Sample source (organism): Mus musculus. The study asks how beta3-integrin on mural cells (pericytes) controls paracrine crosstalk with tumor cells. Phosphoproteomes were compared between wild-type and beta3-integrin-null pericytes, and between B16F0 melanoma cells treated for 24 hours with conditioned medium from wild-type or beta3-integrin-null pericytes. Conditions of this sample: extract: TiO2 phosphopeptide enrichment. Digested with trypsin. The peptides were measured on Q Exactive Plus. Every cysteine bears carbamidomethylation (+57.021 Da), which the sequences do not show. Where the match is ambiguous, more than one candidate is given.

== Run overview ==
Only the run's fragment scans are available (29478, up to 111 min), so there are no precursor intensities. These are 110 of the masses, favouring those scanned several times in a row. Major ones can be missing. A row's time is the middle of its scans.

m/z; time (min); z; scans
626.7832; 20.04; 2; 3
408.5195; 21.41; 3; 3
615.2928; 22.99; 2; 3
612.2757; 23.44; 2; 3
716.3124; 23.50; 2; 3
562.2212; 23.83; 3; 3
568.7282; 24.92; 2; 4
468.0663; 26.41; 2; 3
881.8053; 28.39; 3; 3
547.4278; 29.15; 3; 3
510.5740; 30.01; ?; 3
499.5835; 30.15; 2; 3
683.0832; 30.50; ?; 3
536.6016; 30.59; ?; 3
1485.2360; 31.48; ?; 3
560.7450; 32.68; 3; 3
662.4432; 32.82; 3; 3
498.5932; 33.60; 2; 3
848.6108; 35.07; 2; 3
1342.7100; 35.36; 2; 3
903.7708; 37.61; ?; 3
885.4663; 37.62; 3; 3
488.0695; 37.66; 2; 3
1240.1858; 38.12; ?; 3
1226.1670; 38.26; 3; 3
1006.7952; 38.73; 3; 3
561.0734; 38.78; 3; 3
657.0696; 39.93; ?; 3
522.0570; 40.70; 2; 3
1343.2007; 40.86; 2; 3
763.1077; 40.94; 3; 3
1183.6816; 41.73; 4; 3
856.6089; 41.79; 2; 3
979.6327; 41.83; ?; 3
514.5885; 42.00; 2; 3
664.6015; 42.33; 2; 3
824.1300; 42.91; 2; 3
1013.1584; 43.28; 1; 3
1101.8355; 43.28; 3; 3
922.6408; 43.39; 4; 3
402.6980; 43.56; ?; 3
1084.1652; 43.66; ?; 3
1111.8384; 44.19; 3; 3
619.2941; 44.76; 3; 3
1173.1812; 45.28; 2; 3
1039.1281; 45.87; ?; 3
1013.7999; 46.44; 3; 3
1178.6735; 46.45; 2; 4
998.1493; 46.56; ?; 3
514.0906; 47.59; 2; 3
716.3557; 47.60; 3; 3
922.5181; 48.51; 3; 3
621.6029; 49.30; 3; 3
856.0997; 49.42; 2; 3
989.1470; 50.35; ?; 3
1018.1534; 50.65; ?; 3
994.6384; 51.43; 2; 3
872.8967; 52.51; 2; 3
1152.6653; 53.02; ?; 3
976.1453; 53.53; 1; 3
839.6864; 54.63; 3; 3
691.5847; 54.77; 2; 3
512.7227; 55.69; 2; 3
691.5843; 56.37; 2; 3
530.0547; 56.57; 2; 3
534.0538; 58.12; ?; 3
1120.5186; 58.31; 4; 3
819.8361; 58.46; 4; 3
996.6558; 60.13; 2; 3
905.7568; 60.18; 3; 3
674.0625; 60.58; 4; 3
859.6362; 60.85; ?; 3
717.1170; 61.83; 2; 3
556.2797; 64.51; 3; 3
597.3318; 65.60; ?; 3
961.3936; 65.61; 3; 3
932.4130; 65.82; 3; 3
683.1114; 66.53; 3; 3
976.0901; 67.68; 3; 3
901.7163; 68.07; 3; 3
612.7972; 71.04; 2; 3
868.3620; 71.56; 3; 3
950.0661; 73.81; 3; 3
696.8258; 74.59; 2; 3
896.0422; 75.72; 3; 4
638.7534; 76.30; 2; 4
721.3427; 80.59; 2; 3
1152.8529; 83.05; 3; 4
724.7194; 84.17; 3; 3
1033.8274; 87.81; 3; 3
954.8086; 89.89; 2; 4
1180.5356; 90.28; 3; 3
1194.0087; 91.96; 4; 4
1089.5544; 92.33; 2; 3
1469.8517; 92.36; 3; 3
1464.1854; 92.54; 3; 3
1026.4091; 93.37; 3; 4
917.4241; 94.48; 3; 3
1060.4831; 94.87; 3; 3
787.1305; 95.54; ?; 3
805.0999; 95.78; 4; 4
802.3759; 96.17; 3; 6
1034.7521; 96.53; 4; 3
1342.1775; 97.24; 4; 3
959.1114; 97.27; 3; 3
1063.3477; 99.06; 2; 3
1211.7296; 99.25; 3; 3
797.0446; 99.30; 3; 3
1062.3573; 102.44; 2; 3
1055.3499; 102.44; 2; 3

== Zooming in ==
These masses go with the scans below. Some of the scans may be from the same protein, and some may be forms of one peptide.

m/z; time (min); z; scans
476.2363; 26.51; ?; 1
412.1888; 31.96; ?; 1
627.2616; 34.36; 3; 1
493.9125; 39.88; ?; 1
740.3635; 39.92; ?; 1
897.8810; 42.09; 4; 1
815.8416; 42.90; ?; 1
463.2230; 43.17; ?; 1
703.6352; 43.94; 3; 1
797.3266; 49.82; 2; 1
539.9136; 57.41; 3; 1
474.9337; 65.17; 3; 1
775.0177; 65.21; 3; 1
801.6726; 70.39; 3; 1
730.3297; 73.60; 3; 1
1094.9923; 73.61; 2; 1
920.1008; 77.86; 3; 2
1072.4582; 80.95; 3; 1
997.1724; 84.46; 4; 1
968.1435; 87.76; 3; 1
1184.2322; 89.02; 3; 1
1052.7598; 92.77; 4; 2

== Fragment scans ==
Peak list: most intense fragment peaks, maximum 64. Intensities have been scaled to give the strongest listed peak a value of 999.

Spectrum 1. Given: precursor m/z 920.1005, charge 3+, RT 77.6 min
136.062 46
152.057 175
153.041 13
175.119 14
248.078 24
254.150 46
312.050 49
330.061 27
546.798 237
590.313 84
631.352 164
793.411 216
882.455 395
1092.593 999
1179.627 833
Peak labels:
175.12: y1
631.35: y5
882.46: y7
1092.59: y9
546.80: y9++
1179.63: y10
590.31: y10++
254.15: b3-H3PO4
Best match: ALS[Phospho]YAS[Phospho]LDKEDLLSPINHNTLQR, low; or ALS[Phospho]Y[Phospho]ASLDKEDLLSPINHNTLQR, very low; or ALSY[Phospho]AS[Phospho]LDKEDLLSPINHNTLQR, very low
The site of the modification is ambiguous.

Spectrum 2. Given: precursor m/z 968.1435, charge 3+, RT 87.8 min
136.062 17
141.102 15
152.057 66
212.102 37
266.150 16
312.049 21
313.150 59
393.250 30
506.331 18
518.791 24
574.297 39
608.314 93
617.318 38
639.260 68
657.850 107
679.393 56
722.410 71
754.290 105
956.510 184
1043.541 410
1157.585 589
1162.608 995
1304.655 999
Peak labels:
393.25: y3
506.33: y4
722.41: y6
956.51: y8
1043.54: y9
1157.59: y10
1304.66: y11
1162.61: y20++
266.15: b3-H2O
657.85: b12-H3PO4++
212.10: internal PN
Best match: SVPNT[Phospho]PLRPNQQSVFNSSFSELFVK, low; or S[Phospho]VPNTPLRPNQQSVFNSSFSELFVK, low
The site of the modification is ambiguous.

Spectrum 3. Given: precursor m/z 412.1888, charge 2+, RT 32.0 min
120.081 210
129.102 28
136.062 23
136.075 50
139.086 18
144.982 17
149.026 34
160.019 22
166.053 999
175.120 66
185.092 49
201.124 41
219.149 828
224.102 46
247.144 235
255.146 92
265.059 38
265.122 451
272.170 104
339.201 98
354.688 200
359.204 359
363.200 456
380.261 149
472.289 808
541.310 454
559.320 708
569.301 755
Peak labels:
175.12: y1
272.17: y2
359.20: y3
472.29: y4
559.32: y5
265.06: b2
255.15: y2-NH3
541.31: y5-H2O
363.20: precursor-H3PO4++
185.09: internal PS
201.12: internal SI
Best match: S[Phospho]PSISPR, high; or S[Phospho]PSLSPR, very low
Leucine and isoleucine cannot be told apart here.

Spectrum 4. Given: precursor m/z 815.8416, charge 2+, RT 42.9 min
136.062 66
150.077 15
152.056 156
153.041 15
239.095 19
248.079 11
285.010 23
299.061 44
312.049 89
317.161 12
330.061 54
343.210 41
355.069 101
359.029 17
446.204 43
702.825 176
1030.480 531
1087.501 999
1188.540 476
Peak labels:
343.21: y3
1030.48: y10
1087.50: y11
1188.54: y12
702.83: y14-H3PO4++
446.20: b5-H3PO4
Best match: AGS[Phospho]FTGPSDSETAPAR, high

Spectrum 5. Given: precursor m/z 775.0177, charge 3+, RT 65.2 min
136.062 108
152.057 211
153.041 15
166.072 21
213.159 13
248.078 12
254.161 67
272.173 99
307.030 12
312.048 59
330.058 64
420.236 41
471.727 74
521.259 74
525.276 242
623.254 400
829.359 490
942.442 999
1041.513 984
Peak labels:
272.17: y2
623.25: y5
254.16: b2
829.36: b7
942.44: b8
471.73: b8++
1041.51: b9
521.26: b9++
525.28: y5-H3PO4
420.24: b4-H3PO4
213.16: internal VI
Best match: RPPS[Phospho]PDVIVLSDSEQPSS[Phospho]PR, moderate; or RPPS[Phospho]PDVIVLSDSEQPS[Phospho]SPR, very low
The site of the modification is ambiguous.

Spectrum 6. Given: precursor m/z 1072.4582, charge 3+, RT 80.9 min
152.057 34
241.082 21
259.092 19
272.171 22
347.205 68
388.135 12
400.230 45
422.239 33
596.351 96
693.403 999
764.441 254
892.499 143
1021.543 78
Peak labels:
272.17: y2
400.23: y3
596.35: y5
693.40: y6
347.21: y6++
764.44: y7
892.50: y8
1021.54: y9
241.08: internal EE-H2O
259.09: internal EE
388.14: internal EEE
422.24: internal PPVQ
Best match: IGLLGEYGGDS[Phospho]DYEEEEEEEQAPPVQPR, low; or IGLLGEY[Phospho]GGDSDYEEEEEEEQAPPVQPR, very low; or IGLLGEYGGDSDY[Phospho]EEEEEEEQAPPVQPR, very low
The site of the modification is ambiguous.

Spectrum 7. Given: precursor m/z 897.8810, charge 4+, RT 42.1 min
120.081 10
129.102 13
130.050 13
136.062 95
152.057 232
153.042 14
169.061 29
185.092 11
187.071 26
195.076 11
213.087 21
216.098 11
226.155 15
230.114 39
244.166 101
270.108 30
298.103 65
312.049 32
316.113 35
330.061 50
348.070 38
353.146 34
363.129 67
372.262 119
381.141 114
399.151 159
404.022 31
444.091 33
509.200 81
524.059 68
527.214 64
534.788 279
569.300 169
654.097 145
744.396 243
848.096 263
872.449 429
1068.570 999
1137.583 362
Peak labels:
244.17: y2
372.26: y3
744.40: y6
872.45: y7
1068.57: y9
534.79: y9++
187.07: b2
316.11: b3
129.10: y1-H2O
226.16: y2-H2O
1137.58: y10-H3PO4
569.30: y10-H3PO4++
169.06: b2-H2O
298.10: b3-H2O
399.15: b4-H2O
527.21: b5-H2O
216.10: internal QS
230.11: internal TQ
120.08: imm(F)
Best match: EGETQSGTFEHESQSDFQNSQS[Phospho]PVQEQDKPK, moderate

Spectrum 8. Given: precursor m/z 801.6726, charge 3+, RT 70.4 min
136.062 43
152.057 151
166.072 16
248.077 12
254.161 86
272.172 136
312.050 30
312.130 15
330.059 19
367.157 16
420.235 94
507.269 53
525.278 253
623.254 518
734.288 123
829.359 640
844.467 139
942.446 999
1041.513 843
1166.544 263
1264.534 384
Peak labels:
272.17: y2
623.25: y5
312.13: y5++
254.16: b2
829.36: b7
942.45: b8
1041.51: b9
525.28: y5-H3PO4
734.29: y6-NH3
367.16: y6-H2O++
420.24: b4-H3PO4
844.47: b8-H3PO4
Best match: RPPS[Phospho]PDVIVLS[Phospho]DSEQPSS[Phospho]PR, low; or RPPS[Phospho]PDVIVLSDS[Phospho]EQPSS[Phospho]PR, very low
The site of the modification is ambiguous.

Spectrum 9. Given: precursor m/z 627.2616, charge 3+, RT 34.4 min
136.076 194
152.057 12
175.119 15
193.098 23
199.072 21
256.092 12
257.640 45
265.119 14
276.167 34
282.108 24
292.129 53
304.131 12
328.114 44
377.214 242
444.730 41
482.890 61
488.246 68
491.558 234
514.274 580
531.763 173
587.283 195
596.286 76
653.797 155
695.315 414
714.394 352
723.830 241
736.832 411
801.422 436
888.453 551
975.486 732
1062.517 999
Peak labels:
175.12: y1
276.17: y2
377.21: y3
514.27: y4
257.64: y4++
714.39: y6
801.42: y7
888.45: y8
444.73: y8++
975.49: y9
488.25: y9++
1062.52: y10
531.76: y10++
596.29: y11++
653.80: y12++
292.13: b3
587.28: y11-H2O++
695.32: y13-H3PO4++
265.12: internal YT
136.08: imm(Y)
Best match: AGYTT[Phospho]DESSSSSLHTTR, high; or AGYT[Phospho]TDESSSSSLHTTR, very low
The site of the modification is ambiguous.

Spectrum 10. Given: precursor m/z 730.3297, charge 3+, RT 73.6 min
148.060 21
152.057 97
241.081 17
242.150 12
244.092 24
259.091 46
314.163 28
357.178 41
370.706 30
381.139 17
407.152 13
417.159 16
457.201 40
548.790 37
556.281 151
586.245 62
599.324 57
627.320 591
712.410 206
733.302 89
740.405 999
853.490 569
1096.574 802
Peak labels:
148.06: y1
556.28: b5
627.32: b6
314.16: b6++
740.41: b7
370.71: b7++
853.49: b8
1096.57: b10
548.79: b10++
259.09: y2-H2O
417.16: y4-H3PO4
733.30: y7-H3PO4
599.32: a6
712.41: a7
242.15: internal LQ
244.09: internal QD
357.18: internal LQD
407.15: internal QDY
Best match: RAEAQALLQDYVSTQS[Phospho]AEE, low; or RAEAQALLQDYVS[Phospho]TQSAEE, very low; or RAEAQALLQDYVST[Phospho]QSAEE, very low; or RAEAQALLQDY[Phospho]VSTQSAEE, very low
The site of the modification is ambiguous.

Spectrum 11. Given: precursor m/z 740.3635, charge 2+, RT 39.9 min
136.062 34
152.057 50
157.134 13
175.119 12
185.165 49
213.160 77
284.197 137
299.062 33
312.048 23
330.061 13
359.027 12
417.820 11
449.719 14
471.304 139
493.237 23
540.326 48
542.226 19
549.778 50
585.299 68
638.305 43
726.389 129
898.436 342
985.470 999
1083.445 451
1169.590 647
Peak labels:
175.12: y1
471.30: y4
638.31: y5
1083.45: y10
542.23: y10++
213.16: b2
284.20: b3
540.33: y5-H3PO4
726.39: y7-H3PO4
898.44: y9-H3PO4
449.72: y9-H3PO4++
985.47: y10-H3PO4
493.24: y10-H3PO4++
549.78: y11-H3PO4++
1169.59: y12-H3PO4
585.30: y12-H3PO4++
185.17: a2
Best match: VIAISGDADS[Phospho]PAKR, very high

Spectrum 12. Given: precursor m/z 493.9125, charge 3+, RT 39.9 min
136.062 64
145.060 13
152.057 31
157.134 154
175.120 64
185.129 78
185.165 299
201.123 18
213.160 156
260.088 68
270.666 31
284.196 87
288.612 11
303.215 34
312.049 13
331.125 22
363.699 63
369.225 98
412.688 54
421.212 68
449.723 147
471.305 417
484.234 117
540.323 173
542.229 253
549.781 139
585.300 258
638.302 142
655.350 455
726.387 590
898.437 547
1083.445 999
The same neutral mass as scan 11, in a different charge state and at about the same time. Shared peaks include scan 11's b2, b3, y1, y4, y5, y10 and y10++.
Peak labels:
175.12: y1
303.22: y2
471.31: y4
638.30: y5
412.69: y7++
1083.45: y10
542.23: y10++
213.16: b2
284.20: b3
540.32: y5-H3PO4
270.67: y5-H3PO4++
655.35: y6-H3PO4
726.39: y7-H3PO4
363.70: y7-H3PO4++
421.21: y8-H3PO4++
898.44: y9-H3PO4
449.72: y9-H3PO4++
549.78: y11-H3PO4++
585.30: y12-H3PO4++
185.17: a2
145.06: internal SG
157.13: internal IA-CO
185.13: internal IA
201.12: internal IS
260.09: internal SGD
331.13: internal SGDA
Best match: VIAISGDADS[Phospho]PAKR, very high

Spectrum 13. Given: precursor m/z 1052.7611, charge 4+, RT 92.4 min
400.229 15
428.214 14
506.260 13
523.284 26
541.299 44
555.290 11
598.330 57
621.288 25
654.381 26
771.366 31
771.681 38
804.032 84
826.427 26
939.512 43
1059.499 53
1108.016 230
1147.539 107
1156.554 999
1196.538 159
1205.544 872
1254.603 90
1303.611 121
Peak labels:
400.23: y3
598.33: y5
771.68: y20+++
1205.54: y21++
804.03: y21+++
1303.61: y23++
428.21: b4
541.30: b5
654.38: b6
826.43: b8
939.51: b9
1059.50: y19-H3PO4++
1156.55: y21-H3PO4++
1196.54: y21-H2O++
523.28: b5-H2O
506.26: internal PPPVD
621.29: internal PPPVDD
Best match: EALNIIGDISTSTVSTPVPPPVDDTWLQNTSGHS[Phospho]PTPQR, low; or EALNIIGDISTSTVSTPVPPPVDDTWLQNTS[Phospho]GHSPTPQR, very low; or EALNIIGDISTSTVSTPVPPPVDDTWLQNT[Phospho]SGHSPTPQR, very low
The site of the modification is ambiguous.

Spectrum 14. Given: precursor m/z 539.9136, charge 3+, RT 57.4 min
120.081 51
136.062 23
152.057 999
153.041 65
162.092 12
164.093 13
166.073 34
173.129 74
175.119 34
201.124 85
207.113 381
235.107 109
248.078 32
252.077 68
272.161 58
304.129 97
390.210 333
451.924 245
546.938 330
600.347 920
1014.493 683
Peak labels:
175.12: y1
390.21: y3
600.35: y5
235.11: b2
1014.49: y10-H3PO4
304.13: b3-H2O
207.11: a2
173.13: internal SL-CO
201.12: internal SL
272.16: internal SLA
120.08: imm(F)
Best match: SFSLASSGNS[Phospho]PISQR, moderate; or SFSLASS[Phospho]GNSPISQR, very low
The site of the modification is ambiguous.

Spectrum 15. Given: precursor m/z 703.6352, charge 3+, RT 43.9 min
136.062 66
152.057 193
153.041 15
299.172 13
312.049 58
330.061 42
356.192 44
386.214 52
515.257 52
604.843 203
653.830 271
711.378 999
Peak labels:
386.21: y3
515.26: y4
711.38: y6
356.19: y6++
Best match: SS[Phospho]PSTDHYSQEVPVEPNR, very low; or SSPS[Phospho]TDHYSQEVPVEPNR, very low; or SSPSTDHYS[Phospho]QEVPVEPNR, very low; or S[Phospho]SPSTDHYSQEVPVEPNR, very low
The site of the modification is ambiguous.

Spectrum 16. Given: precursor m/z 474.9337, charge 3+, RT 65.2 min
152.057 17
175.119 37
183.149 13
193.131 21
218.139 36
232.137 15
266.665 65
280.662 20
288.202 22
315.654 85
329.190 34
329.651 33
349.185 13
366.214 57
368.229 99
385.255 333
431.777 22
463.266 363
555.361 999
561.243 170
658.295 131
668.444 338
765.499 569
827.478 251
Peak labels:
175.12: y1
288.20: y2
385.26: y3
193.13: y3++
555.36: y5
668.44: y6
765.50: y7
431.78: y8++
561.24: b5
658.30: b6
329.65: b6++
368.23: y3-NH3
366.21: b4-H3PO4
463.27: b5-H3PO4
232.14: b5-H3PO4++
280.66: b6-H3PO4++
329.19: b7-H3PO4++
827.48: b9-H3PO4
Best match: KAPS[Phospho]PPPLGLPLR, very high

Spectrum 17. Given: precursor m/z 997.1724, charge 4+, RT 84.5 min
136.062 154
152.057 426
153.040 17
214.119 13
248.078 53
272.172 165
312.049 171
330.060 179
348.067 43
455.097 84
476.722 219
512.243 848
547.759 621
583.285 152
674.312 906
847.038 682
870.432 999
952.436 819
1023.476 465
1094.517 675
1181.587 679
Peak labels:
272.17: y2
674.31: y6
870.43: y8
952.44: b11
1023.48: b12
1094.52: b13
512.24: y4-H2O
1181.59: y11-H3PO4
214.12: internal AAA
Best match: TPAAGPGEAAEAAAAGS[Phospho]DMAEEQDLSEVELS[Phospho]PVGSEEPR, very low; or TPAAGPGEAAEAAAAGSDMAEEQDLS[Phospho]EVELS[Phospho]PVGSEEPR, very low
The site of the modification is ambiguous.

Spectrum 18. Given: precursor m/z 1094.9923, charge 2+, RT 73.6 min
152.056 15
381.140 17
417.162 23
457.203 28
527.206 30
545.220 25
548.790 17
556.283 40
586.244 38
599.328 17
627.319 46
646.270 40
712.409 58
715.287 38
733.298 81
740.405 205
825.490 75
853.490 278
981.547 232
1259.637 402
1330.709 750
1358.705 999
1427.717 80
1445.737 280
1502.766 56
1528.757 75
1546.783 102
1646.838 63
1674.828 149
Peak labels:
556.28: b5
627.32: b6
740.41: b7
853.49: b8
981.55: b9
548.79: b10++
1259.64: b11
1358.71: b12
1445.74: b13
1546.78: b14
1674.83: b15
417.16: y4-H3PO4
545.22: y5-H3PO4
646.27: y6-H3PO4
733.30: y7-H3PO4
1427.72: b13-H2O
599.33: a6
712.41: a7
825.49: a8
1330.71: a12
1646.84: a15
Best match: RAEAQALLQDYVSTQS[Phospho]AEE, very high

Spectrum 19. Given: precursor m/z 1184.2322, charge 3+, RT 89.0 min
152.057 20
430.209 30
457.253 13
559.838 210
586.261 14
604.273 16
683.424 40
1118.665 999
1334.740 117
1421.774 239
Peak labels:
457.25: y4
683.42: y6
1118.67: y10
559.84: y10++
1334.74: y12
1421.77: y13
604.27: b6
586.26: b6-H2O
430.21: internal PGFQ
Best match: SSPGFQPTTMEGS[Phospho]PTGSSSLLSSEPPQIIINPAR, very low; or SSPGFQPTTMEGSPTGSSS[Phospho]LLSSEPPQIIINPAR, very low; or SSPGFQPTTMEGSPTGSS[Phospho]SLLSSEPPQIIINPAR, very low; or SSPGFQPTTMEGSPTGS[Phospho]SSLLSSEPPQIIINPAR, very low
The site of the modification is ambiguous.

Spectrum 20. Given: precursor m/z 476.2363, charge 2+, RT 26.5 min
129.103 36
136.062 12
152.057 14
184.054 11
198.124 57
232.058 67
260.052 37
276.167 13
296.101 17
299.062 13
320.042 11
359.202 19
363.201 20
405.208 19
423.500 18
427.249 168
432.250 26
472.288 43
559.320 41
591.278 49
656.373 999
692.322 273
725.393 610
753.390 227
Relative to scan 3, this peptide measures about 128.10 Da heavier. Shared peaks include scan 3's y3, y4 and y5.
Peak labels:
359.20: y3
472.29: y4
559.32: y5
656.37: y6
296.10: b2
725.39: y7-H3PO4
363.20: y7-H3PO4++
198.12: b2-H3PO4
427.25: precursor-H3PO4++
Best match: KS[Phospho]PSISPR, very high

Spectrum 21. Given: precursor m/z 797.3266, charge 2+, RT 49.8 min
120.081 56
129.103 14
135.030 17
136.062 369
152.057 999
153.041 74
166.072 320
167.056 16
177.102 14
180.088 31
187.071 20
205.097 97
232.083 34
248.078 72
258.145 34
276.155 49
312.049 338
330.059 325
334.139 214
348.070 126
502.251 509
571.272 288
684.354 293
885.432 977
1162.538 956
Peak labels:
276.16: y2
502.25: y4
205.10: b2
334.14: b3
129.10: y1-H2O
258.15: y2-H2O
571.27: y5-H3PO4
684.35: y6-H3PO4
885.43: y8-H3PO4
1162.54: y10-H3PO4
177.10: a2
187.07: internal GE
120.08: imm(F)
Best match: FGEYNSNIS[Phospho]PEEK, very high

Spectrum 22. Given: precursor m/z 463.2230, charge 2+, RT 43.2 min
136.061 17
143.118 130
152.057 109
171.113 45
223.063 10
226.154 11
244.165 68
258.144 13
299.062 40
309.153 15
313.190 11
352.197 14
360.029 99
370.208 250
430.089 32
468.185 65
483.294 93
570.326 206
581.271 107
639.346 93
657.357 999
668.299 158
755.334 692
Peak labels:
244.17: y2
468.19: y4
581.27: y5
668.30: y6
755.33: y7
171.11: b2
258.14: b3
226.15: y2-H2O
313.19: y3-H3PO4
370.21: y4-H3PO4
483.29: y5-H3PO4
570.33: y6-H3PO4
657.36: y7-H3PO4
143.12: a2
Best match: GLSSLGS[Phospho]PK, very high

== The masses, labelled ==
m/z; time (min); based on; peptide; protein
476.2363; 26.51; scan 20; KS[Phospho]PSISPR; Micall2
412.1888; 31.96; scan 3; S[Phospho]PSISPR; Micall2 (or a close relative)
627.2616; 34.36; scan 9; AGYTT[Phospho]DESSSSSLHTTR (site uncertain); Fxr2
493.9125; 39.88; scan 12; VIAISGDADS[Phospho]PAKR; Rbl1
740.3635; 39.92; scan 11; VIAISGDADS[Phospho]PAKR; Rbl1
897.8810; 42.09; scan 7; EGETQSGTFEHESQSDFQNSQS[Phospho]PVQEQDKPK (uncertain); Rbm6, if the peptide is right
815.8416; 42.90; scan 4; AGS[Phospho]FTGPSDSETAPAR; Cep170b
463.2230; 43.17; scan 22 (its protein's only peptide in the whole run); GLSSLGS[Phospho]PK; Surf6 (rests on one peptide)
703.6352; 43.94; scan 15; SS[Phospho]PSTDHYSQEVPVEPNR (only a guess); Shroom2, if the peptide is right
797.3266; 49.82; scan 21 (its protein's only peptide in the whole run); FGEYNSNIS[Phospho]PEEK; Nop14 (rests on one peptide)
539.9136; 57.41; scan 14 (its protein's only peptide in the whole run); SFSLASSGNS[Phospho]PISQR (site uncertain); Osbpl11 (rests on one peptide)
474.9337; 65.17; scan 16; KAPS[Phospho]PPPLGLPLR; Shroom2
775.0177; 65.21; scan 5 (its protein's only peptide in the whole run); RPPS[Phospho]PDVIVLSDSEQPSS[Phospho]PR (site uncertain); Gatad2a (rests on one peptide)
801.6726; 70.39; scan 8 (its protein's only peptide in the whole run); RPPS[Phospho]PDVIVLS[Phospho]DSEQPSS[Phospho]PR (site uncertain); Gatad2a (rests on one peptide)
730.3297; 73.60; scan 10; RAEAQALLQDYVSTQS[Phospho]AEE (site uncertain); Aarsd1
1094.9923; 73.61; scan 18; RAEAQALLQDYVSTQS[Phospho]AEE; Aarsd1
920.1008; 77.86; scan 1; ALS[Phospho]YAS[Phospho]LDKEDLLSPINHNTLQR (site uncertain); Rictor
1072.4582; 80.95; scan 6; IGLLGEYGGDS[Phospho]DYEEEEEEEQAPPVQPR (site uncertain); Rbm6
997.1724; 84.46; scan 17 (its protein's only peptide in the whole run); TPAAGPGEAAEAAAAGS[Phospho]DMAEEQDLSEVELS[Phospho]PVGSEEPR (only a guess); Sox10, if the peptide is right (rests on one peptide)
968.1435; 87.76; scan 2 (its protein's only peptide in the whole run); SVPNT[Phospho]PLRPNQQSVFNSSFSELFVK (site uncertain); Trip11 (rests on one peptide)
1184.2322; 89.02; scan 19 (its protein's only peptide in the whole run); SSPGFQPTTMEGS[Phospho]PTGSSSLLSSEPPQIIINPAR (only a guess); Irak1, if the peptide is right (rests on one peptide)
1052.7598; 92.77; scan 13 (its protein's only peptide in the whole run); EALNIIGDISTSTVSTPVPPPVDDTWLQNTSGHS[Phospho]PTPQR (site uncertain); Dnm2 (rests on one peptide)

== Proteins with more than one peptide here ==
- Scans 3 and 20: 2 peptides of MICAL-like protein 2 (Micall2, Q3TN34). These scans cover residues 654-661 of its 1009 residues. 1 of the peptides could also come from a close relative.